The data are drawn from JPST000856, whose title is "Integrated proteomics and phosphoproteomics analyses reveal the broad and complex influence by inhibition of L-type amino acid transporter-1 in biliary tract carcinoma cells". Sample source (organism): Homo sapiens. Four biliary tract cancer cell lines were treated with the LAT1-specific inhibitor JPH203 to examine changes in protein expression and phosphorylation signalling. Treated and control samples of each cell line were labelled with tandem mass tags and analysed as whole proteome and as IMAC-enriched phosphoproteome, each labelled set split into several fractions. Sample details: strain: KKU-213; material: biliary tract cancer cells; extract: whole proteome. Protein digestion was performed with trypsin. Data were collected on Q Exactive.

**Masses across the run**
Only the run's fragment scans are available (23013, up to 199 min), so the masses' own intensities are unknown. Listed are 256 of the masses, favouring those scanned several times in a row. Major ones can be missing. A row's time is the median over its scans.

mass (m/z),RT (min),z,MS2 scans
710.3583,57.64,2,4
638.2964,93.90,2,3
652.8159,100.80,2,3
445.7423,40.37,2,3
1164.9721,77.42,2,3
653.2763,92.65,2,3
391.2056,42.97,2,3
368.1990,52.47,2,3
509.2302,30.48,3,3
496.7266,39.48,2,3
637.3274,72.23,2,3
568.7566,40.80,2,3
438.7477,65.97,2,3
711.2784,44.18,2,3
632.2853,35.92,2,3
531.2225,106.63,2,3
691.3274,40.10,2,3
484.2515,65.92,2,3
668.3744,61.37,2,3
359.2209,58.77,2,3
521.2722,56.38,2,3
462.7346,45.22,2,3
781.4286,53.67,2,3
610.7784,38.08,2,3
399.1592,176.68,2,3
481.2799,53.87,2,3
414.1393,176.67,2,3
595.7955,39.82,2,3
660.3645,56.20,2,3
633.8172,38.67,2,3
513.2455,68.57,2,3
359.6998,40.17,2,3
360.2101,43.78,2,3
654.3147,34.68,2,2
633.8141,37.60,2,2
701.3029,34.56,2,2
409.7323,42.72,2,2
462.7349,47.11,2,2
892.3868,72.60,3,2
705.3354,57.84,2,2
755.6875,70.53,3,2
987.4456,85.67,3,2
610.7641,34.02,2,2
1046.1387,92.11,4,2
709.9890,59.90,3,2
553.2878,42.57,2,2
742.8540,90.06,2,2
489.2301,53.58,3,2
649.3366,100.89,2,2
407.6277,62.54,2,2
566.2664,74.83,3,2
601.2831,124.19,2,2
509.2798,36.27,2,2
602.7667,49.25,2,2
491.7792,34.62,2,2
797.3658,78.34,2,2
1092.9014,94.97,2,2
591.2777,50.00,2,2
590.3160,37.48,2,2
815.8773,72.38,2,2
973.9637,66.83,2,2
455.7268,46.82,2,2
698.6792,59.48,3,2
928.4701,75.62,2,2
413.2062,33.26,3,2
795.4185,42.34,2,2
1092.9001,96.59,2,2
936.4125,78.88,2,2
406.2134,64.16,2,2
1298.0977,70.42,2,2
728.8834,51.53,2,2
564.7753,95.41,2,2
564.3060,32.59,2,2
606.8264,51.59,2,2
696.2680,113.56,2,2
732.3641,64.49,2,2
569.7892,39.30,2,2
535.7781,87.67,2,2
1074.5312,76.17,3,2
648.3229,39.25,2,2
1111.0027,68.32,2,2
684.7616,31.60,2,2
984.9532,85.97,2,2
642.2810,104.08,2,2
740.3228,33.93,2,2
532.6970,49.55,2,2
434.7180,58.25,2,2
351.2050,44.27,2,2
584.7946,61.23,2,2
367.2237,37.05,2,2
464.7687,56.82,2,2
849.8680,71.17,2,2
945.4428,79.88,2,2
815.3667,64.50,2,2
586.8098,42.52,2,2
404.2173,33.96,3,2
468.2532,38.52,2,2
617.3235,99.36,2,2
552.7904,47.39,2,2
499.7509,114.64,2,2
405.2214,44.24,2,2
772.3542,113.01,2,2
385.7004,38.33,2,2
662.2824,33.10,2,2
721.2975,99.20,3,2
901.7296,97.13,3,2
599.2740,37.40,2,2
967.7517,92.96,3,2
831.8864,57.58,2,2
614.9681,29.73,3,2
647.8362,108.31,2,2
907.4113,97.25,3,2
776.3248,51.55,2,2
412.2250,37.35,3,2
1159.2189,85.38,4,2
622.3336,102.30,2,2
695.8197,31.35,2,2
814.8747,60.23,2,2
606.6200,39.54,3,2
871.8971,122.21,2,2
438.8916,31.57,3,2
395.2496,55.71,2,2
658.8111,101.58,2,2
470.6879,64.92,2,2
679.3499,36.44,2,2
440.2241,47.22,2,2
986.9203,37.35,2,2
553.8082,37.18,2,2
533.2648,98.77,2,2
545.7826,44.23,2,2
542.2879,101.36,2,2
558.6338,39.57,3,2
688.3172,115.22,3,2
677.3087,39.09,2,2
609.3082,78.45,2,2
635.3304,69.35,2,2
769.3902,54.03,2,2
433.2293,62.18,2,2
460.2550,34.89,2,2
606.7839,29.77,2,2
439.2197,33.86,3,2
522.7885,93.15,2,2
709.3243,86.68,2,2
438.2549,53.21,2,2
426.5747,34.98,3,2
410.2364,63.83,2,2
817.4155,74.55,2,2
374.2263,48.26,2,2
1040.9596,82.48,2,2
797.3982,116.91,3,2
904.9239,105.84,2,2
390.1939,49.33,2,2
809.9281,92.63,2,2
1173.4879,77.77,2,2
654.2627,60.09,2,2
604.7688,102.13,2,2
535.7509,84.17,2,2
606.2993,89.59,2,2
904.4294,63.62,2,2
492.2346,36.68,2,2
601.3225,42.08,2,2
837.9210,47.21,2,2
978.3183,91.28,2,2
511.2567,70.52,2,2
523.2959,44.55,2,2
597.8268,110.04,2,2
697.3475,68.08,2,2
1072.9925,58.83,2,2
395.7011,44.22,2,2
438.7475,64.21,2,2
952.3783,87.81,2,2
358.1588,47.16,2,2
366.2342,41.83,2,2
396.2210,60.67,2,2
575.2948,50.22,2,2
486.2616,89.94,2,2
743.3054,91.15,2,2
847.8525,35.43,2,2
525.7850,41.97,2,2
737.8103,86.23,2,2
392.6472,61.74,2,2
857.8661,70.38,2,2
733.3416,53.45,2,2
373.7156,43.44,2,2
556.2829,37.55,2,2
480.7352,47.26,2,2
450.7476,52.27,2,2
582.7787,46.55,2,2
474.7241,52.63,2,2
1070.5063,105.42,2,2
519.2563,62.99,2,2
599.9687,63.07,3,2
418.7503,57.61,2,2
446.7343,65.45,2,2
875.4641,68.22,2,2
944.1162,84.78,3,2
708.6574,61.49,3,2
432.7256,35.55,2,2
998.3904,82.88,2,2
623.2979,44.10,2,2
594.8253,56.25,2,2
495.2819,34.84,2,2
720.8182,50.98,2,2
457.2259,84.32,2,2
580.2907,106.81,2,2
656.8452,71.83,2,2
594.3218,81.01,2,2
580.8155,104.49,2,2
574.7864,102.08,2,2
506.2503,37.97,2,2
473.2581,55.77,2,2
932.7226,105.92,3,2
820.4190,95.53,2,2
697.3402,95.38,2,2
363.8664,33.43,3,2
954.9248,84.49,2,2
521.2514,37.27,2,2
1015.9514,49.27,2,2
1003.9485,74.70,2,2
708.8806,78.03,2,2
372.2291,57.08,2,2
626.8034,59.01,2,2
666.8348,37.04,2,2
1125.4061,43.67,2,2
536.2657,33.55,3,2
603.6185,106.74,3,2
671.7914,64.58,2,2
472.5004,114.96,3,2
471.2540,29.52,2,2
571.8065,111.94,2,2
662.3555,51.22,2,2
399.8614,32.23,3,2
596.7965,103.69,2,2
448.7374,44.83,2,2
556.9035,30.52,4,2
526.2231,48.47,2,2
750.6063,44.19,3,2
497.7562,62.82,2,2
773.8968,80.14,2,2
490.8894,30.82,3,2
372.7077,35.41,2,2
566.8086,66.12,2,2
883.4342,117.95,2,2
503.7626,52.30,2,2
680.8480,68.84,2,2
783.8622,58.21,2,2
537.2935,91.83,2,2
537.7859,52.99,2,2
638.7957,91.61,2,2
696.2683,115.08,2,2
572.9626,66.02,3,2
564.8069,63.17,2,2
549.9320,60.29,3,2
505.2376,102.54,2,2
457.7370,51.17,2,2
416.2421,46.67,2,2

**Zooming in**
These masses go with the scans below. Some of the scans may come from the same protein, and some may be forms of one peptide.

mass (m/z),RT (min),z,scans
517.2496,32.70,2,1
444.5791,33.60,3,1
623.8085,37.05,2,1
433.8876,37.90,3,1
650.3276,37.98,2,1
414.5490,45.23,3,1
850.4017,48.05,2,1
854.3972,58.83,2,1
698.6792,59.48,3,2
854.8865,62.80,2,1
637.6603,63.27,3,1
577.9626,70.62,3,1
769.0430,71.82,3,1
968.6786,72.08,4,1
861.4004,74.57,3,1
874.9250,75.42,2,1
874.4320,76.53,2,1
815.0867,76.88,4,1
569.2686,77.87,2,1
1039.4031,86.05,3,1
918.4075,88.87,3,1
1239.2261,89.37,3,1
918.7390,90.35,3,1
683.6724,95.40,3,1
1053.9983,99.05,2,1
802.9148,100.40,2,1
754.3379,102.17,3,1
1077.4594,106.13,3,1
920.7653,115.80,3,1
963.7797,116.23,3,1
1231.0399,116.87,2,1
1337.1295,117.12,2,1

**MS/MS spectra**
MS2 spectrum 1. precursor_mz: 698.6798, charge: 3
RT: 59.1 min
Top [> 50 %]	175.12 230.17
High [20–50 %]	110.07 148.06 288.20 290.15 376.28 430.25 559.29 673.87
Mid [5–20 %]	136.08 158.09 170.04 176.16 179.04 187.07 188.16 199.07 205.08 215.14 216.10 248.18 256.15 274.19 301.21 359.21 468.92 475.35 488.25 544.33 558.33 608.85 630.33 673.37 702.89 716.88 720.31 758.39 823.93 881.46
First choice: [TMT6plex]-AEEAQK[TMT6plex]TESVDNEGE
Conf.: very strong
Protein: High mobility group nucleosome-binding domain-containing protein 3 (HMGN3, Q15651)
Explained peaks: y1 at 148.06, y2-H2O at 187.07, y2 at 205.08, intact tag at 230.17, b1 at 301.21, b2 at 430.25, b6^2 at 558.33, b3 at 559.29, b7^2 at 608.85, b4 at 630.33, b8^2 at 673.37, b8^2 isotope at 673.87, b9^2 at 716.88, b5 at 758.39, b11^2 at 823.93

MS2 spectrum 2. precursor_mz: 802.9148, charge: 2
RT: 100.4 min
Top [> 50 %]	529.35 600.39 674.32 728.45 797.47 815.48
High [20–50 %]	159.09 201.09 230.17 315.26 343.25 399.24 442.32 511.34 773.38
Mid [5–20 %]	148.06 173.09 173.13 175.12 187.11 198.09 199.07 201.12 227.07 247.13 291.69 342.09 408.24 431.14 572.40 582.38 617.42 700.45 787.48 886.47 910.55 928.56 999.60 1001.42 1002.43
First choice: [TMT6plex]-IVSAQSLAEDDVE
Conf.: very strong
Protein: Mitochondrial import receptor subunit TOM20 homolog (TOMM20, Q15388)
Explained peaks: y1 at 148.06, AE-CO internal at 173.09, SL-CO internal at 173.13, VS internal at 187.11, AE internal at 201.09, SL internal at 201.12, intact tag at 230.17, y2 at 247.13, a1 at 315.26, b1 at 343.25, AEDD internal at 431.14, b2 at 442.32, b3-H2O at 511.34, b3 at 529.35, a4 at 572.40, b4-H2O at 582.38, b4 at 600.39, a5 at 700.45, b5 at 728.45, a6 at 787.48, b6-H2O at 797.47, b6 at 815.48, b7-H2O at 910.55, b7 at 928.56, b8 at 999.60

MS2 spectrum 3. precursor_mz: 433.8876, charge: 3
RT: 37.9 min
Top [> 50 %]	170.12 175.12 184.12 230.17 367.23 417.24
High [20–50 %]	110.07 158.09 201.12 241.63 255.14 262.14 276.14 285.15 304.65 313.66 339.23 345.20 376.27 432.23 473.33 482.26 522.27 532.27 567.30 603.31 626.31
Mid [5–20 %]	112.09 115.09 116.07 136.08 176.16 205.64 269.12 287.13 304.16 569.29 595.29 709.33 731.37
First choice: [TMT6plex]-HDSGAADLER
Conf.: very strong
Protein: Huntingtin-interacting protein K (HYPK, Q9NX55)
Explained peaks: immonium H at 110.07, immonium R-NH3 at 112.09, y1-NH3 at 158.09, y1 at 175.12, b1^2 at 184.12, intact tag at 230.17, b2^2 at 241.63, b3-H2O^2 at 276.14, b3^2 at 285.15, y2-NH3 at 287.13, y2 at 304.16, b4-H2O^2 at 304.65, b4^2 at 313.66, a1 at 339.23, b1 at 367.23, y3 at 417.24, b2 at 482.26, y4 at 532.27, b3 at 569.29, y5 at 603.31, b4 at 626.31, y7 at 731.37

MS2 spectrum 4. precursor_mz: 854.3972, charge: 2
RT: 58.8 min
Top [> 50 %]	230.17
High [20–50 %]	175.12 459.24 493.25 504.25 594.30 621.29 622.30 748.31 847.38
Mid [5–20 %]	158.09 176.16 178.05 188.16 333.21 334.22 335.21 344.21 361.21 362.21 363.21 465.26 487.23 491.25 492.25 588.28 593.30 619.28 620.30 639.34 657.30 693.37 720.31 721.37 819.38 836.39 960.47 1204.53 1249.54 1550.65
First choice: [TMT6plex]-NDEC[Carbamidomethyl]VLEDNSQR
Conf.: very strong
Protein: Microtubule-actin cross-linking factor 1, isoforms 1/2/3/4/5 (MACF1, Q9UPN3)
Explained peaks: y1-NH3 at 158.09, y1 at 175.12, intact tag at 230.17, b1 at 344.21, b2 at 459.24, y4-NH3 at 487.23, y4 at 504.25, b3 at 588.28, y5 at 619.28, a4 at 720.31, b4 at 748.31, a5 at 819.38, b5 at 847.38, b6 at 960.47, b8 at 1204.53, y10 at 1249.54

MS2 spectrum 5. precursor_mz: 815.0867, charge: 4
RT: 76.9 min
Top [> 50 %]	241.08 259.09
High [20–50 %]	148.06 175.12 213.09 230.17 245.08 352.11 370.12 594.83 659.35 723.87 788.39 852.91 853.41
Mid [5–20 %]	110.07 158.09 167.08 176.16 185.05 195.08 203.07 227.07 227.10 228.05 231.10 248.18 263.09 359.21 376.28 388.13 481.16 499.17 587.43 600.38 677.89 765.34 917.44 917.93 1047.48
First choice: [TMT6plex]-K[TMT6plex]VEEEDEEEEEEEEEEEEEEDE
Conf.: strong
Protein: High mobility group protein B3 (HMGB3, O15347)
Explained peaks: y1 at 148.06, intact tag at 230.17, y2-H2O at 245.08, y2 at 263.09, EEE-H2O internal at 370.12, EEE internal at 388.13, b1 at 587.43, b6^2 at 594.83, b7^2 at 659.35, b8^2 at 723.87, b9^2 at 788.39, b10^2 at 852.91, b10^2 isotope at 853.41, b11^2 at 917.44, b11^2 isotope at 917.93

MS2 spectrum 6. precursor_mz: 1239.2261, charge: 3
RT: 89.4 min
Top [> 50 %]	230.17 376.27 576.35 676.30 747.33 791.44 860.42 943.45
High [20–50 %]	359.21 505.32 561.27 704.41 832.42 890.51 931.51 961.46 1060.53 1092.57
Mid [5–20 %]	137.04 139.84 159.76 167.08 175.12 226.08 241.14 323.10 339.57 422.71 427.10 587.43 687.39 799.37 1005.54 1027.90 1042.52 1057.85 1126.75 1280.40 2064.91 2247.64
First choice: [TMT6plex]-ESDDALTVNEETSEENNQMEESDVSQAEK[TMT6plex]
Conf.: very strong
Protein: Serine/threonine-protein phosphatase 4 regulatory subunit 2 (PPP4R2, Q9NY27)
Explained peaks: intact tag at 230.17, b1 at 359.21, y1 at 376.27, y2 at 505.32, b3 at 561.27, y3 at 576.35, b4 at 676.30, y4-NH3 at 687.39, y4 at 704.41, b5 at 747.33, y5 at 791.44, a6 at 832.42, b6 at 860.42, y6 at 890.51, b7-H2O at 943.45, b7 at 961.46, y7 at 1005.54, b8-H2O at 1042.52, b8 at 1060.53, y8 at 1092.57

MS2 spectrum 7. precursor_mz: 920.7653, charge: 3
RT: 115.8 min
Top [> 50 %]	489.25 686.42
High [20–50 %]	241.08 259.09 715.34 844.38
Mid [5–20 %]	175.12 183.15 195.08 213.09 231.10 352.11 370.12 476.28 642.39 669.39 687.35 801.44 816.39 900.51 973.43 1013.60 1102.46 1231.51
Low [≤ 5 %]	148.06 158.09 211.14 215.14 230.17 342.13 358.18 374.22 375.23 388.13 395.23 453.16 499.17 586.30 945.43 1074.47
First choice: [TMT6plex]-SGDPEEEEEEEEELVDPLTTVR
Conf.: very strong
Protein: Cytochrome b-c1 complex subunit 6, mitochondrial (UQCRH, P07919) (or a close relative)
Explained peaks: y1-NH3 at 158.09, y1 at 175.12, PL-CO internal at 183.15, PL internal at 211.14, DP internal at 213.09, LT internal at 215.14, intact tag at 230.17, EE-CO internal at 231.10, EE-H2O internal at 241.08, EE internal at 259.09, DPE internal at 342.13, EEE-H2O internal at 370.12, b2 at 374.22, y3 at 375.23, EEE internal at 388.13, y4 at 476.28, b3 at 489.25, b4 at 586.30, y6-NH3 at 669.39, y6 at 686.42, a5 at 687.35, b5 at 715.34, y7 at 801.44, a6 at 816.39, b6 at 844.38, y8 at 900.51, a7 at 945.43, b7 at 973.43, y9 at 1013.60, a8 at 1074.47, b8 at 1102.46, b9 at 1231.51

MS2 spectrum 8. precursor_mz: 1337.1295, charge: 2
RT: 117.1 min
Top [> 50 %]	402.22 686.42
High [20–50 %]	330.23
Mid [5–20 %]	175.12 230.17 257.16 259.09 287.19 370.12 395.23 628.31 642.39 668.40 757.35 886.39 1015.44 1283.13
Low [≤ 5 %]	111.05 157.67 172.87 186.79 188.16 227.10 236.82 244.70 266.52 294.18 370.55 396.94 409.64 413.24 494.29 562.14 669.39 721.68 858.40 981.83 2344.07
Against scan 7, the neutral mass is about 87.03 Da lighter. Shared peaks include that scan's y1 and y6. Shifted by that mass: that scan's b2 to 287.19 (b1 here), b3 to 402.22 (b2 here), b5 to 628.31 (b4 here), b6 to 757.35 (b5 here), b7 to 886.39 (b6 here).
First choice: [TMT6plex]-GDPEEEEEEEEELVDPLTTVR
Conf.: strong
Protein: Cytochrome b-c1 complex subunit 6, mitochondrial (UQCRH, P07919) (or a close relative)
Explained peaks: y1 at 175.12, PE internal at 227.10, intact tag at 230.17, y2-NH3 at 257.16, EE internal at 259.09, b1 at 287.19, b2 at 402.22, PLTT internal at 413.24, b4 at 628.31, y6-H2O at 668.40, y6-NH3 at 669.39, y6 at 686.42, b5 at 757.35, a6 at 858.40, b6 at 886.39, b7 at 1015.44

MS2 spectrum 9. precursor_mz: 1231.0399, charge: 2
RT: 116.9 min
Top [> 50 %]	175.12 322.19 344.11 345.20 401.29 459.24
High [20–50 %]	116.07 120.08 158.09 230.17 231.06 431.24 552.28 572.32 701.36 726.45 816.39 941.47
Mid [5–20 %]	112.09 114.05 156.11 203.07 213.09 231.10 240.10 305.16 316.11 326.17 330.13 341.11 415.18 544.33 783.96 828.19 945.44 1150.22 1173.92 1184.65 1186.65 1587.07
First choice: [TMT6plex]-DNLEDETEDDDLFETEFR
Conf.: very strong
Protein: 5'-3' exoribonuclease 1 (XRN1, Q8IZH2)
Explained peaks: immonium R-NH3 at 112.09, immonium F at 120.08, y1-NH3 at 158.09, y1 at 175.12, DD-CO internal at 203.07, ET-H2O internal at 213.09, intact tag at 230.17, DD internal at 231.06, ET internal at 231.10, y2-NH3 at 305.16, y2 at 322.19, b1 at 345.20, a2 at 431.24, b2 at 459.24, a3 at 544.33, y4 at 552.28, b3 at 572.32, b4 at 701.36, b5 at 816.39, y7 at 941.47, b6 at 945.44

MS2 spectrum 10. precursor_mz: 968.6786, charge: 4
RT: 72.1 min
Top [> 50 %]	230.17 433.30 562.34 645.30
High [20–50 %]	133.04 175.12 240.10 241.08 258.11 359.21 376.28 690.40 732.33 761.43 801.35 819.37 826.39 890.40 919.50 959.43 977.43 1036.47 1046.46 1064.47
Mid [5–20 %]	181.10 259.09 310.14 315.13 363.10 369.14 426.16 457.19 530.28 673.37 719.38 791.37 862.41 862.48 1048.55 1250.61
First choice: [TMT6plex]-EGGGDSSASSPTEEEQEQGEIGAC[Carbamidomethyl]SDEGTAQEGK[TMT6plex]
Conf.: very strong
Protein: MARCKS-related protein (MARCKSL1, P49006)
Explained peaks: immonium C(cam) at 133.04, intact tag at 230.17, EQ-H2O internal at 240.10, EE-H2O internal at 241.08, EQ internal at 258.11, EE internal at 259.09, EQG internal at 315.13, b1 at 359.21, C[Carbamidomethyl]SD internal at 363.10, y1 at 376.28, y2 at 433.30, PTEE internal at 457.19, b4 at 530.28, y3 at 562.34, b5 at 645.30, y4-NH3 at 673.37, y4 at 690.40, b6 at 732.33, y5 at 761.43, a7 at 791.37, b7-H2O at 801.35, b7 at 819.37, y14^2 at 826.39, a8 at 862.41, y6 at 862.48, b8 at 890.40, y7 at 919.50, b9-H2O at 959.43, b9 at 977.43, a10 at 1036.47, b10-H2O at 1046.46, y8 at 1048.55, b10 at 1064.47, y10 at 1250.61

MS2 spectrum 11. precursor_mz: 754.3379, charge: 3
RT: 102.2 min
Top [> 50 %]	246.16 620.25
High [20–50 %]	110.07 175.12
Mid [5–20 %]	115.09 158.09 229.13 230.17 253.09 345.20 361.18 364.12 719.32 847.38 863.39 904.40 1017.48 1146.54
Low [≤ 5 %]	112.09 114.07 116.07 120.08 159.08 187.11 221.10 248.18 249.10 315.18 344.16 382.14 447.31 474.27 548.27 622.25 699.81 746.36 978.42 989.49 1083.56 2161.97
First choice: [TMT6plex]-DC[Carbamidomethyl]DVQGLEHDMEEIN[Deamidated]AR
Conf.: very strong
Protein: Microtubule-actin cross-linking factor 1, isoforms 1/2/3/4/5 (MACF1, Q9UPN3)
Explained peaks: immonium H at 110.07, immonium R-NH3 at 112.09, y1-NH3 at 158.09, y1 at 175.12, y2-NH3 at 229.13, intact tag at 230.17, y2 at 246.16, HD internal at 253.09, y3-NH3 at 344.16, b1 at 345.20, y3 at 361.18, EHD-H2O internal at 364.12, EHD internal at 382.14, y4 at 474.27, b3 at 620.25, b10^2 at 699.81, b4 at 719.32, b5 at 847.38, y7 at 863.39, b6 at 904.40, y8 at 978.42, a7 at 989.49, b7 at 1017.48, b8 at 1146.54

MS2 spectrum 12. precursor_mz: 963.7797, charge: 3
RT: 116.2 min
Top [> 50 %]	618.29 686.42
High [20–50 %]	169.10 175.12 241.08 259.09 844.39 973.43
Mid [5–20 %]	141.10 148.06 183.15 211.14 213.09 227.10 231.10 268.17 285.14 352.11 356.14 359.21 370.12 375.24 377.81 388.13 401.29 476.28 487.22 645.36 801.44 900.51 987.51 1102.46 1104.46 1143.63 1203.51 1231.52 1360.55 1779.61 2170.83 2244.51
Compared with scan 7, this peptide measures about 129.04 Da heavier. The peaks in common include scan 7's y1, y3, y4, y6, y7 and y8. Shifted by that mass: scan 7's b3 to 618.29 (b4 here), b5 to 844.39 (b6 here), b6 to 973.43 (b7 here), b7 to 1102.46 (b8 here), b8 to 1231.52 (b9 here).
First choice: [TMT6plex]-ESGDPEEEEEEEEELVDPLTTVR
Conf.: very strong
Protein: Cytochrome b-c1 complex subunit 6, mitochondrial (UQCRH, P07919) (or a close relative)
Explained peaks: y1 at 175.12, PL-CO internal at 183.15, PL internal at 211.14, DP internal at 213.09, PE internal at 227.10, EE-CO internal at 231.10, EE-H2O internal at 241.08, EE internal at 259.09, PEE internal at 356.14, b1 at 359.21, EEE-H2O internal at 370.12, y3 at 375.24, EEE internal at 388.13, y4 at 476.28, b4 at 618.29, y6 at 686.42, y7 at 801.44, b6 at 844.39, y8 at 900.51, b7 at 973.43, b8 at 1102.46, b9 at 1231.52, b10 at 1360.55

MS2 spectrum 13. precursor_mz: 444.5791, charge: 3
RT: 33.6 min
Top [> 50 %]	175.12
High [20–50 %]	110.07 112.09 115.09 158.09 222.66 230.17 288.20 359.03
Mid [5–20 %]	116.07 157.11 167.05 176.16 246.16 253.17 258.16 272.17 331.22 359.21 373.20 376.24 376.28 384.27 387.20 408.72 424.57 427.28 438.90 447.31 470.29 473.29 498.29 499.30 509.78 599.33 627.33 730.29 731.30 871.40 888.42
First choice: [TMT6plex]-EREEDLRR
Conf.: very strong
Protein: Ras-related GTP-binding protein A (RRAGA, Q7L523) (or a close relative)
Explained peaks: immonium R-NH3 at 112.09, y1-H2O at 157.11, y1-NH3 at 158.09, y1 at 175.12, y3^2 at 222.66, intact tag at 230.17, b2^2 at 258.16, y2 at 331.22, b1 at 359.21, b4^2 at 387.20, y3-NH3 at 427.28, p-NH3^3 at 438.90, b2-NH3 at 498.29, b3-NH3 at 627.33, b5-NH3 at 871.40, b5 at 888.42

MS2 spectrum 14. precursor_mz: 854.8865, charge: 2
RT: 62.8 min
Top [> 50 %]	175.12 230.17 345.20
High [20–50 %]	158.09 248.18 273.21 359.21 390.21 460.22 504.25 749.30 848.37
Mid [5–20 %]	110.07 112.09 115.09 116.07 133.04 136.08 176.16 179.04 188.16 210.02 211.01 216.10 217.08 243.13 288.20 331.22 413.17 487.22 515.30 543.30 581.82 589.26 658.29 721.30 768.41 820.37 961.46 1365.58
Against scan 4, this peptide measures about 0.98 Da heavier. Shared peaks include that scan's y1 and y4. Moved by the same mass: that scan's b1 to 345.20, b2 to 460.22, b3 to 589.26, b4 to 749.30, b5 to 848.37.
First choice: [TMT6plex]-N[Deamidated]DEC[Carbamidomethyl]VLEDNSQR
Conf.: very strong
Protein: Microtubule-actin cross-linking factor 1, isoforms 1/2/3/4/5 (MACF1, Q9UPN3)
Explained peaks: immonium R-NH3 at 112.09, immonium C(cam) at 133.04, y1-NH3 at 158.09, y1 at 175.12, SQ internal at 216.10, intact tag at 230.17, LE internal at 243.13, b1 at 345.20, y3 at 390.21, b2 at 460.22, y4-NH3 at 487.22, y4 at 504.25, b3 at 589.26, a4 at 721.30, b4 at 749.30, a5 at 820.37, b5 at 848.37, b6 at 961.46

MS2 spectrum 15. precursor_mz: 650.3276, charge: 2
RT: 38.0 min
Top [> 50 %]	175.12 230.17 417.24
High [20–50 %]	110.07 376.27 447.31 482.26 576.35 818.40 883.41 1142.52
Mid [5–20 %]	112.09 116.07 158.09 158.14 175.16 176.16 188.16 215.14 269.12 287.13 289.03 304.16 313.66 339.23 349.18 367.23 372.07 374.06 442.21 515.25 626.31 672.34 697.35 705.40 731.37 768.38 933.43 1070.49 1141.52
Same neutral mass as scan 3, at another charge and at about the same time. Shared peaks include that scan's b1, b2, b4, y1, y2, y3 and y7.
First choice: [TMT6plex]-HDSGAADLER
Conf.: very strong
Protein: Huntingtin-interacting protein K (HYPK, Q9NX55)
Explained peaks: immonium H at 110.07, immonium R-NH3 at 112.09, y1-NH3 at 158.09, y1 at 175.12, intact tag at 230.17, y2-NH3 at 287.13, y2 at 304.16, a1 at 339.23, b5^2 at 349.18, b1 at 367.23, y3 at 417.24, b7^2 at 442.21, b2 at 482.26, y4-NH3 at 515.25, b4 at 626.31, b5 at 697.35, y7 at 731.37, b6 at 768.38, y8 at 818.40, b7 at 883.41, y9 at 933.43

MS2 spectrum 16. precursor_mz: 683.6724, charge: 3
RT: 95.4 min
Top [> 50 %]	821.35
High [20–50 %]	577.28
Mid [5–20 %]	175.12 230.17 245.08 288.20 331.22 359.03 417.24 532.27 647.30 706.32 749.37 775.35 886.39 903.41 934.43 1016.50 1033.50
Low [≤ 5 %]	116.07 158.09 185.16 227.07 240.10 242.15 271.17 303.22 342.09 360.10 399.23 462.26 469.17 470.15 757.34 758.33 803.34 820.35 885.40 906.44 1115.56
First choice: [TMT6plex]-TMDEDIVIQQDDEIR
Conf.: very strong
Protein: DNA-directed RNA polymerase II subunit RPB7 (POLR2G, P62487)
Explained peaks: y1-NH3 at 158.09, y1 at 175.12, DE-H2O internal at 227.07, intact tag at 230.17, IQ internal at 242.15, DE internal at 245.08, y2-NH3 at 271.17, y2 at 288.20, a1 at 303.22, b1 at 331.22, DED-H2O internal at 342.09, DED internal at 360.10, y3-H2O at 399.23, y3 at 417.24, b2 at 462.26, y4 at 532.27, b3 at 577.28, y5 at 647.30, b4 at 706.32, y6-H2O at 757.34, y6-NH3 at 758.33, y6 at 775.35, b5-H2O at 803.34, b5 at 821.35, y7-H2O at 885.40, y7-NH3 at 886.39, y7 at 903.41, a6 at 906.44, b6 at 934.43, y8 at 1016.50, b7 at 1033.50, y9 at 1115.56

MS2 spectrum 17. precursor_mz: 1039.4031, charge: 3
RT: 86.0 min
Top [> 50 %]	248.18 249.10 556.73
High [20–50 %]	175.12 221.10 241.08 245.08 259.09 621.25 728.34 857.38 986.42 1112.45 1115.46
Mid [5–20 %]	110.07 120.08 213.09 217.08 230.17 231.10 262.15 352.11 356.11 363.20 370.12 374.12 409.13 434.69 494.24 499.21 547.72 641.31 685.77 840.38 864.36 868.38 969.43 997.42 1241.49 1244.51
First choice: [TMT6plex]-Q[Ammonia-loss]HC[Carbamidomethyl]TEEDEEEDEEEEEESFMTSR
Conf.: moderate
Protein: Serine/threonine-protein phosphatase 4 regulatory subunit 2 (PPP4R2, Q9NY27), if the peptide is right
Explained peaks: immonium H at 110.07, immonium F at 120.08, y1 at 175.12, TE-H2O internal at 213.09, ES internal at 217.08, intact tag at 230.17, TE internal at 231.10, EE-H2O internal at 241.08, ED internal at 245.08, EE internal at 259.09, y2 at 262.15, EED-H2O internal at 356.11, y3 at 363.20, EED internal at 374.12, b5^2 at 434.69, y4 at 494.24, b6^2 at 499.21, b7-H2O^2 at 547.72, b7^2 at 556.73, b8^2 at 621.25, y5 at 641.31, b9^2 at 685.77, y6 at 728.34, a5 at 840.38, y7 at 857.38, b5 at 868.38, a6 at 969.43, y8 at 986.42, b6 at 997.42, b7 at 1112.45, y9 at 1115.46, b8 at 1241.49, y10 at 1244.51

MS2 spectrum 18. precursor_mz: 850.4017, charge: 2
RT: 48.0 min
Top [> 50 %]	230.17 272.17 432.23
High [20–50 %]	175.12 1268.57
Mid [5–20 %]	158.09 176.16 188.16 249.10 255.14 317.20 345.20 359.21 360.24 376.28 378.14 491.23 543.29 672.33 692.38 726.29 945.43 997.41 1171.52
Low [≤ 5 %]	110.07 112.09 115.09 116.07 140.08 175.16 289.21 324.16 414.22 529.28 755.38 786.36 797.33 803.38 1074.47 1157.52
First choice: [TMT6plex]-SDPPEGSEEAAEPR
Conf.: very strong
Protein: Cip1-interacting zinc finger protein (CIZ1, Q9ULV3)
Explained peaks: immonium R-NH3 at 112.09, y1-NH3 at 158.09, y1 at 175.12, intact tag at 230.17, y2-NH3 at 255.14, y2 at 272.17, a1 at 289.21, b1 at 317.20, PPE internal at 324.16, b2-H2O at 414.22, b2 at 432.23, b3 at 529.28, y5 at 543.29, y6 at 672.33, b5 at 755.38, y9 at 945.43, y10 at 1074.47, b9 at 1157.52, y11 at 1171.52, y12 at 1268.57

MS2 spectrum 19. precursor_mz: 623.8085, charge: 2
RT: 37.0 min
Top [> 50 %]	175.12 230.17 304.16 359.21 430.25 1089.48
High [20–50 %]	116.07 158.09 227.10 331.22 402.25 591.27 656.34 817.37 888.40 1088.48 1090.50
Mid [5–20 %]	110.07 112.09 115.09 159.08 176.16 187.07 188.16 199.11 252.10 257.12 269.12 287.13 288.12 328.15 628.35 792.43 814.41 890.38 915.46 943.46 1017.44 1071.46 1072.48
First choice: [TMT6plex]-EAPETGEER
Conf.: very strong
Protein: Nucleolar protein 9 (NOP9, Q86U38)
Explained peaks: immonium R-NH3 at 112.09, y1-NH3 at 158.09, TG internal at 159.08, y1 at 175.12, GE internal at 187.07, PE-CO internal at 199.11, PE internal at 227.10, intact tag at 230.17, y2-NH3 at 287.13, ETG internal at 288.12, y2 at 304.16, PET internal at 328.15, a1 at 331.22, b1 at 359.21, a2 at 402.25, b2 at 430.25, y5 at 591.27, a4 at 628.35, b4 at 656.34, b6 at 814.41, y7 at 817.37, y8 at 888.40, a7 at 915.46, b7 at 943.46

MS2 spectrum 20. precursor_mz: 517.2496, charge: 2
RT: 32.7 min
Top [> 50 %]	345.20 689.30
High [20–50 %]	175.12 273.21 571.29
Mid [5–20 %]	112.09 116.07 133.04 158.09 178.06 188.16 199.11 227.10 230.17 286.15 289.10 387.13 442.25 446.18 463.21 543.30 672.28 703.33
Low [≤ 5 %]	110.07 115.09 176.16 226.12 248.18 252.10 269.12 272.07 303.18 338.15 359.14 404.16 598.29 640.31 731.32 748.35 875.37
First choice: [TMT6plex]-N[Deamidated]PEC[Carbamidomethyl]GAR
Conf.: moderate
Explained peaks: immonium R-NH3 at 112.09, immonium C(cam) at 133.04, y1-NH3 at 158.09, y1 at 175.12, PE-CO internal at 199.11, PE internal at 227.10, intact tag at 230.17, y3-NH3 at 286.15, C[Carbamidomethyl]GA internal at 289.10, y3 at 303.18, b1 at 345.20, PEC[Carbamidomethyl] internal at 387.13, b2 at 442.25, y4-NH3 at 446.18, y4 at 463.21, a3 at 543.30, b3 at 571.29, y6-NH3 at 672.28, y6 at 689.30, a4 at 703.33, b4 at 731.32

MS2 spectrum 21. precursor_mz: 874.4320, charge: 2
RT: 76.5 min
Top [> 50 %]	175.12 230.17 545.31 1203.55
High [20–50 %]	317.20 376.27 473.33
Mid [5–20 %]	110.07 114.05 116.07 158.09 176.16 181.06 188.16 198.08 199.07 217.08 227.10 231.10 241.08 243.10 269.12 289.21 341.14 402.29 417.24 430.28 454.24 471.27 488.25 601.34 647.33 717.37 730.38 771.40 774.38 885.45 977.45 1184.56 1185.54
First choice: [TMT6plex]-SLDPENSETELER
Conf.: very strong
Protein: Shootin-1 (SHTN1, A0MZ66)
Explained peaks: y1-NH3 at 158.09, y1 at 175.12, SE-H2O internal at 199.07, SE internal at 217.08, PE internal at 227.10, intact tag at 230.17, ET internal at 231.10, a1 at 289.21, b1 at 317.20, PEN internal at 341.14, a2 at 402.29, y3 at 417.24, b2 at 430.28, b3 at 545.31, y5 at 647.33, b5 at 771.40, b6 at 885.45, y8 at 977.45, b9-H2O at 1184.56, b9-NH3 at 1185.54, y10 at 1203.55

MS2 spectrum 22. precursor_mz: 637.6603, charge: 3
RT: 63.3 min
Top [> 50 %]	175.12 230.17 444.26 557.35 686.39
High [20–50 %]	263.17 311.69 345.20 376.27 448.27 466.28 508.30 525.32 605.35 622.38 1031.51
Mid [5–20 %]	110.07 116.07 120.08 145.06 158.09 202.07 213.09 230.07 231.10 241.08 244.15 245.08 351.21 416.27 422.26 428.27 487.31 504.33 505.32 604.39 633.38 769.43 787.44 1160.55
First choice: [TMT6plex]-DVLETEDEEPPPRR
Conf.: very strong
Protein: Cip1-interacting zinc finger protein (CIZ1, Q9ULV3)
Explained peaks: y1-NH3 at 158.09, y1 at 175.12, ET-H2O internal at 213.09, intact tag at 230.17, ET internal at 231.10, ED internal at 245.08, y4^2 at 263.17, y5^2 at 311.69, b1 at 345.20, PPR internal at 351.21, a2 at 416.27, y3 at 428.27, b2 at 444.26, PPPR internal at 448.27, y4-NH3 at 508.30, y4 at 525.32, b3 at 557.35, y5-NH3 at 605.35, y5 at 622.38, b4 at 686.39, b5-H2O at 769.43, b5 at 787.44, b7 at 1031.51, b8 at 1160.55

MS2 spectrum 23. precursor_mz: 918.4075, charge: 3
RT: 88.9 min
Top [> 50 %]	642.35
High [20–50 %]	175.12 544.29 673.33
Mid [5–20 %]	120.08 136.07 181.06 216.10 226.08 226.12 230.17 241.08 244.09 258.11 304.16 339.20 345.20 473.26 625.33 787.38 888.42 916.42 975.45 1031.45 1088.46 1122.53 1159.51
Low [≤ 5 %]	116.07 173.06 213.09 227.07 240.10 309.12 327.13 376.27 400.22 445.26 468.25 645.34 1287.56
First choice: [TMT6plex]-DQAENEDGAQENTFSMDPQLER
Conf.: very strong
Protein: Dynamin-2 (DNM2, P50570)
Explained peaks: immonium F at 120.08, DG internal at 173.06, y1 at 175.12, DP internal at 213.09, NT internal at 216.10, EN-H2O internal at 226.08, PQ internal at 226.12, intact tag at 230.17, QE-H2O internal at 240.10, EN internal at 244.09, QE internal at 258.11, y2 at 304.16, PQL internal at 339.20, b1 at 345.20, y3-NH3 at 400.22, a2 at 445.26, PQLE internal at 468.25, b2 at 473.26, b3 at 544.29, y5-NH3 at 625.33, y5 at 642.35, a4 at 645.34, b4 at 673.33, b5 at 787.38, y7 at 888.42, b6 at 916.42, y8 at 975.45, b7 at 1031.45, b8 at 1088.46, y9 at 1122.53, b9 at 1159.51, b10 at 1287.56

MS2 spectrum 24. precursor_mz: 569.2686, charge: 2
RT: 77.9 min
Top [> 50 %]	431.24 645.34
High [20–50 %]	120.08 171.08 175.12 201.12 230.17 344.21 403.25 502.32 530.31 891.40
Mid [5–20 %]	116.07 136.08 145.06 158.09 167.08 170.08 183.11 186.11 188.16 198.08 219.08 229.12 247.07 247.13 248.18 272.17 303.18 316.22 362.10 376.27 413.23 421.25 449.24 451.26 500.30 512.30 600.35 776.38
First choice: [TMT6plex]-NSVN[Deamidated]MDLD
Conf.: very strong
Protein: Heat shock protein 105 kDa (HSPH1, Q92598)
Explained peaks: N[Deamidated]M-CO internal at 219.08, y2-H2O at 229.12, intact tag at 230.17, N[Deamidated]M internal at 247.07, y2 at 247.13, a1 at 316.22, b1 at 344.21, N[Deamidated]MD internal at 362.10, a2 at 403.25, b2-H2O at 413.23, b2 at 431.24, a3 at 502.32, b3-H2O at 512.30, b3 at 530.31, b4 at 645.34, b5 at 776.38, b6 at 891.40

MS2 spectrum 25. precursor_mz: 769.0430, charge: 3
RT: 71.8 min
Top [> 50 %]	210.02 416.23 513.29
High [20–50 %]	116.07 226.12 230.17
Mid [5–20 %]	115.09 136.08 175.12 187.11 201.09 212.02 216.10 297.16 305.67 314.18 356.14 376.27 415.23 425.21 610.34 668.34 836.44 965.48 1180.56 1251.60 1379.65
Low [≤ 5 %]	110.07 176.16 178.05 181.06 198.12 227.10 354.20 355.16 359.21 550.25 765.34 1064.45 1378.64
First choice: [TMT6plex]-ADPPPEESQAPQAQTAAAEAP
Conf.: strong
Protein: Protein Wiz (WIZ, O95785)
Explained peaks: y1 at 116.07, y2 at 187.11, PQ-CO internal at 198.12, AE internal at 201.09, SQ internal at 216.10, PQ internal at 226.12, PE internal at 227.10, intact tag at 230.17, QAP internal at 297.16, PEE internal at 356.14, b2 at 416.23, QAPQ internal at 425.21, b3 at 513.29, PPPEE internal at 550.25, b4 at 610.34, b6 at 836.44, b7 at 965.48, b9 at 1180.56, b10 at 1251.60

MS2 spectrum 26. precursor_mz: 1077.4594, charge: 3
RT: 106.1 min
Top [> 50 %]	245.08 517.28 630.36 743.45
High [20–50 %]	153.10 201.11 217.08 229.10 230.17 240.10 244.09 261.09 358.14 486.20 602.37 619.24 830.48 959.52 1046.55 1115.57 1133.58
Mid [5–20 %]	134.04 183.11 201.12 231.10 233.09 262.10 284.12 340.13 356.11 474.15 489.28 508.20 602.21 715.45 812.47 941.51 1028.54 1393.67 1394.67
First choice: [TMT6plex]-TGEILSESSMENDDEATEVTDEPMEQD
Conf.: strong
Protein: Serine/threonine-protein phosphatase 4 regulatory subunit 2 (PPP4R2, Q9NY27)
Explained peaks: y1 at 134.04, LS-H2O internal at 183.11, PM-CO internal at 201.11, LS internal at 201.12, SE internal at 217.08, PM internal at 229.10, intact tag at 230.17, TE internal at 231.10, ME-CO internal at 233.09, y2-H2O at 244.09, y2-NH3 at 245.08, ME internal at 261.09, y2 at 262.10, EPM-H2O internal at 340.13, EPM internal at 358.14, ENDD internal at 474.15, PMEQ internal at 486.20, a3 at 489.28, b3 at 517.28, y5-NH3 at 602.21, a4 at 602.37, y5 at 619.24, b4 at 630.36, a5 at 715.45, b5 at 743.45, b6-H2O at 812.47, b6 at 830.48, b7-H2O at 941.51, b7 at 959.52, b8-H2O at 1028.54, b8 at 1046.55, b9-H2O at 1115.57, b9 at 1133.58, b11 at 1393.67, b11 isotope at 1394.67

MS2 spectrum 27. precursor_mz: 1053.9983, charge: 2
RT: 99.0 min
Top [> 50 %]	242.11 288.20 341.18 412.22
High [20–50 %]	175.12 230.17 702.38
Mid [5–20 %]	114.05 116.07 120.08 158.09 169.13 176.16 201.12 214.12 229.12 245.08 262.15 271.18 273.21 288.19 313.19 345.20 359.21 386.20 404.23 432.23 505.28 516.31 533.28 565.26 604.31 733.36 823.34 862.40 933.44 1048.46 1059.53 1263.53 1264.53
First choice: [TMT6plex]-DSTAEEADELDGEIDLR
Conf.: very strong
Protein: TRIO and F-actin-binding protein (TRIOBP, Q9H2D6)
Explained peaks: y1-NH3 at 158.09, y1 at 175.12, LD-CO internal at 201.12, LD internal at 229.12, intact tag at 230.17, DE internal at 245.08, y2-NH3 at 271.18, y2 at 288.20, b1 at 345.20, y3-NH3 at 386.20, a2 at 404.23, b2 at 432.23, a3 at 505.28, y4 at 516.31, b3 at 533.28, b4 at 604.31, y6 at 702.38, b5 at 733.36, b6 at 862.40, b7 at 933.44, b8 at 1048.46, y9 at 1059.53

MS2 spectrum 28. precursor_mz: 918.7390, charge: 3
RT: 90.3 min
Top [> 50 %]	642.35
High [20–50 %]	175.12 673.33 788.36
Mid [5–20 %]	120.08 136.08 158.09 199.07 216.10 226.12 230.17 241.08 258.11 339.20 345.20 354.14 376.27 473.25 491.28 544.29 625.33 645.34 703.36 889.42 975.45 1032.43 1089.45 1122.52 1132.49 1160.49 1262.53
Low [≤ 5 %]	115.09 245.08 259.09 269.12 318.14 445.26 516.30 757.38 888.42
Against scan 23, the neutral mass is about 0.99 Da heavier. The peaks in common include scan 23's b2, b3, b4, y1, y5, y7, y8 and y9. Moved by the same mass: that scan's b5 to 788.36, b7 to 1032.43, b8 to 1089.45, b9 to 1160.49.
First choice: [TMT6plex]-DQAEN[Deamidated]EDGAQENTFSMDPQLER
Conf.: very strong
Protein: Dynamin-2 (DNM2, P50570)
Explained peaks: immonium F at 120.08, y1-NH3 at 158.09, y1 at 175.12, NT internal at 216.10, PQ internal at 226.12, intact tag at 230.17, EN[Deamidated] internal at 245.08, QE internal at 258.11, PQL internal at 339.20, b1 at 345.20, a2 at 445.26, b2 at 473.25, a3 at 516.30, b3 at 544.29, y5-NH3 at 625.33, y5 at 642.35, a4 at 645.34, b4 at 673.33, y6 at 757.38, b5 at 788.36, y7 at 888.42, y8 at 975.45, b7 at 1032.43, b8 at 1089.45, y9 at 1122.52, a9 at 1132.49, b9 at 1160.49

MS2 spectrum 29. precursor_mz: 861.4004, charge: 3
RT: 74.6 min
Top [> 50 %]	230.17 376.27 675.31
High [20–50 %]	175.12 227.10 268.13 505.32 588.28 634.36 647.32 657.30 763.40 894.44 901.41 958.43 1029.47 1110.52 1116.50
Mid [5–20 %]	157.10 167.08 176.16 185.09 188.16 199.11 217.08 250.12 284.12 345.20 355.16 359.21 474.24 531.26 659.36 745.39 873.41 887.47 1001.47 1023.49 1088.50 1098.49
First choice: [TMT6plex]-DEGGSPEGASPSTASEMEEEK[TMT6plex]
Conf.: very strong
Protein: Patatin-like phospholipase domain-containing protein 6 (PNPLA6, Q8IY17)
Explained peaks: SP-CO internal at 157.10, SP-H2O internal at 167.08, SP internal at 185.09, PE-CO internal at 199.11, SE internal at 217.08, PE internal at 227.10, intact tag at 230.17, PEG internal at 284.12, b1 at 345.20, PEGA internal at 355.16, y1 at 376.27, b2 at 474.24, y2 at 505.32, b3 at 531.26, b4 at 588.28, y3 at 634.36, a5 at 647.32, b5-H2O at 657.30, b5 at 675.31, y4-H2O at 745.39, y4 at 763.40, a7 at 873.41, y5 at 894.44, b7 at 901.41, b8 at 958.43, a9 at 1001.47, y6 at 1023.49, b9 at 1029.47, a10 at 1088.50, b10-H2O at 1098.49, y7 at 1110.52, b10 at 1116.50

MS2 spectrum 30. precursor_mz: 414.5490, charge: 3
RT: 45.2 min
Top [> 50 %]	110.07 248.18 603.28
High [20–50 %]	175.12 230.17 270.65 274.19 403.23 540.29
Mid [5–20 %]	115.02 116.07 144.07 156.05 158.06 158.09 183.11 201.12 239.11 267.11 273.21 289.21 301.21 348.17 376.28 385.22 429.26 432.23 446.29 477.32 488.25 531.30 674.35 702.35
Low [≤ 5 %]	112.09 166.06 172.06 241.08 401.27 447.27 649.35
First choice: [TMT6plex]-DQ[Deamidated]EVEHVR
Conf.: weak
Other contenders: [TMT6plex]-DQ[Deamidated]EVHEVR, weak
Protein: Cingulin (CGN, Q9P2M7), if the peptide is right
Explained peaks under the best match: immonium H at 110.07, immonium R-NH3 at 112.09, y1-NH3 at 158.09, y1 at 175.12, intact tag at 230.17, EH-CO internal at 239.11, EH internal at 267.11, y4^2 at 270.65, y2 at 274.19, y4 at 540.29, b3 at 603.28, a4 at 674.35, b4 at 702.35

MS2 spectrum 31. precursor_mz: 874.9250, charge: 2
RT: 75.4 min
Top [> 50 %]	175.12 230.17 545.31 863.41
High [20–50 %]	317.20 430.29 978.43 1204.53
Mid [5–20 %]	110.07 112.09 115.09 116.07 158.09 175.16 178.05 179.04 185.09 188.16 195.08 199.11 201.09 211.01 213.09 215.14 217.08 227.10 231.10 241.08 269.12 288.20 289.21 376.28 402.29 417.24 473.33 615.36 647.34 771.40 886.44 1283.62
Compared with scan 21, this peptide measures about 0.99 Da heavier. Recurring here: that scan's b1, b2, b3, b5, y1, y3 and y5. Shifted by that mass: scan 21's b6 to 886.44, y8 to 978.43, y10 to 1204.53.
First choice: [TMT6plex]-SLDPEN[Deamidated]SETELER
Conf.: very strong
Protein: Shootin-1 (SHTN1, A0MZ66)
Explained peaks: immonium R-NH3 at 112.09, y1-NH3 at 158.09, y1 at 175.12, DP-CO internal at 185.09, PE-CO internal at 199.11, DP internal at 213.09, SE internal at 217.08, PE internal at 227.10, intact tag at 230.17, ET internal at 231.10, a1 at 289.21, b1 at 317.20, a2 at 402.29, y3 at 417.24, b2 at 430.29, b3 at 545.31, y5 at 647.34, b5 at 771.40, y7 at 863.41, b6 at 886.44, y8 at 978.43, y10 at 1204.53

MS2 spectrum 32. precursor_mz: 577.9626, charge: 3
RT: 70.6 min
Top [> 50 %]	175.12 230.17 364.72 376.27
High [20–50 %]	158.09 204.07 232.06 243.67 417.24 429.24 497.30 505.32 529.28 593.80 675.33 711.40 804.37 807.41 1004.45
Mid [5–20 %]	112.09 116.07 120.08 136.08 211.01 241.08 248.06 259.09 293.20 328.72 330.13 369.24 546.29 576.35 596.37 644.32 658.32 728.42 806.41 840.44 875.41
First choice: [TMT6plex]-RQVDEAEEEIER
Conf.: very strong
Protein: Cingulin (CGN, Q9P2M7)
Explained peaks: immonium R-NH3 at 112.09, y1-NH3 at 158.09, y1 at 175.12, intact tag at 230.17, EE-H2O internal at 241.08, EE internal at 259.09, EAE internal at 330.13, b4^2 at 364.72, y3 at 417.24, b5^2 at 429.24, b2-NH3 at 497.30, b7^2 at 529.28, y4 at 546.29, b8^2 at 593.80, b3-NH3 at 596.37, b9^2 at 658.32, y5 at 675.33, b4-NH3 at 711.40, b4 at 728.42, y6 at 804.37, b5-NH3 at 840.44, y7 at 875.41, y8 at 1004.45

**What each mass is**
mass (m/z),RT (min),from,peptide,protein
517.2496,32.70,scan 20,[TMT6plex]-N[Deamidated]PEC[Carbamidomethyl]GAR (uncertain),-
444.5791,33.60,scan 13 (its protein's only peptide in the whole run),[TMT6plex]-EREEDLRR,RRAGA (or a close relative) (rests on one peptide)
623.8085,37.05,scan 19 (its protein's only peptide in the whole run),[TMT6plex]-EAPETGEER,NOP9 (rests on one peptide)
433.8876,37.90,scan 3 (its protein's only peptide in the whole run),[TMT6plex]-HDSGAADLER,HYPK (rests on one peptide)
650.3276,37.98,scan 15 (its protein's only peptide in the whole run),[TMT6plex]-HDSGAADLER,HYPK (rests on one peptide)
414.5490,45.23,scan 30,[TMT6plex]-DQ[Deamidated]EVEHVR (only a guess),"CGN, if the peptide is right"
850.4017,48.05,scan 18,[TMT6plex]-SDPPEGSEEAAEPR,CIZ1
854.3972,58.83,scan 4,[TMT6plex]-NDEC[Carbamidomethyl]VLEDNSQR,MACF1
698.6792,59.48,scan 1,[TMT6plex]-AEEAQK[TMT6plex]TESVDNEGE,HMGN3
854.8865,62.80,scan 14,[TMT6plex]-N[Deamidated]DEC[Carbamidomethyl]VLEDNSQR,MACF1
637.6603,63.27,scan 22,[TMT6plex]-DVLETEDEEPPPRR,CIZ1
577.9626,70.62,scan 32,[TMT6plex]-RQVDEAEEEIER,CGN
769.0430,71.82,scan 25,[TMT6plex]-ADPPPEESQAPQAQTAAAEAP,WIZ
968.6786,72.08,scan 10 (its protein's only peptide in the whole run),[TMT6plex]-EGGGDSSASSPTEEEQEQGEIGAC[Carbamidomethyl]SDEGTAQEGK[TMT6plex],MARCKSL1 (rests on one peptide)
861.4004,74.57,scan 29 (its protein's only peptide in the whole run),[TMT6plex]-DEGGSPEGASPSTASEMEEEK[TMT6plex],PNPLA6 (rests on one peptide)
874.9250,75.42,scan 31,[TMT6plex]-SLDPEN[Deamidated]SETELER,SHTN1
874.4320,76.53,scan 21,[TMT6plex]-SLDPENSETELER,SHTN1
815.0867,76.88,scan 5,[TMT6plex]-K[TMT6plex]VEEEDEEEEEEEEEEEEEEDE,HMGB3
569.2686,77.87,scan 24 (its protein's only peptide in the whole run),[TMT6plex]-NSVN[Deamidated]MDLD,HSPH1 (rests on one peptide)
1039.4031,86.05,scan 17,[TMT6plex]-Q[Ammonia-loss]HC[Carbamidomethyl]TEEDEEEDEEEEEESFMTSR (uncertain),"PPP4R2, if the peptide is right"
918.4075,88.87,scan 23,[TMT6plex]-DQAENEDGAQENTFSMDPQLER,DNM2
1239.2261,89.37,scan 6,[TMT6plex]-ESDDALTVNEETSEENNQMEESDVSQAEK[TMT6plex],PPP4R2
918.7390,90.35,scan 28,[TMT6plex]-DQAEN[Deamidated]EDGAQENTFSMDPQLER,DNM2
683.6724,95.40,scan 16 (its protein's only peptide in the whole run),[TMT6plex]-TMDEDIVIQQDDEIR,POLR2G (rests on one peptide)
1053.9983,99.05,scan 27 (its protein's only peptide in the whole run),[TMT6plex]-DSTAEEADELDGEIDLR,TRIOBP (rests on one peptide)
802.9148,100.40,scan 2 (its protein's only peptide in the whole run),[TMT6plex]-IVSAQSLAEDDVE,TOMM20 (rests on one peptide)
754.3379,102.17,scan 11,[TMT6plex]-DC[Carbamidomethyl]DVQGLEHDMEEIN[Deamidated]AR,MACF1
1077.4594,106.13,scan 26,[TMT6plex]-TGEILSESSMENDDEATEVTDEPMEQD,PPP4R2
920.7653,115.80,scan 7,[TMT6plex]-SGDPEEEEEEEEELVDPLTTVR,UQCRH (or a close relative)
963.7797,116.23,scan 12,[TMT6plex]-ESGDPEEEEEEEEELVDPLTTVR,UQCRH (or a close relative)
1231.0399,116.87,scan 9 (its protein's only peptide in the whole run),[TMT6plex]-DNLEDETEDDDLFETEFR,XRN1 (rests on one peptide)
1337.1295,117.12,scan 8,[TMT6plex]-GDPEEEEEEEEELVDPLTTVR,UQCRH (or a close relative)

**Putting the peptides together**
- Scans 4, 11 and 14: 2 peptides of Microtubule-actin cross-linking factor 1, isoforms 1/2/3/4/5 (MACF1, Q9UPN3). These scans cover residues 889-900 and 5308-5324 of its 7388 residues.
- Scans 6 and 26: 2 peptides of Serine/threonine-protein phosphatase 4 regulatory subunit 2 (PPP4R2, Q9NY27). These scans cover residues 328-356 and 391-417 of its 417 residues. Scan 17 may belong here too.
- Scans 7, 8 and 12: 3 peptides of Cytochrome b-c1 complex subunit 6, mitochondrial (UQCRH, P07919). These scans cover residues 12-34 of its 91 residues. Each could also come from a close relative.
- Scans 18 and 22: 2 peptides of Cip1-interacting zinc finger protein (CIZ1, Q9ULV3). These scans cover residues 209-222 and 641-654 of its 898 residues.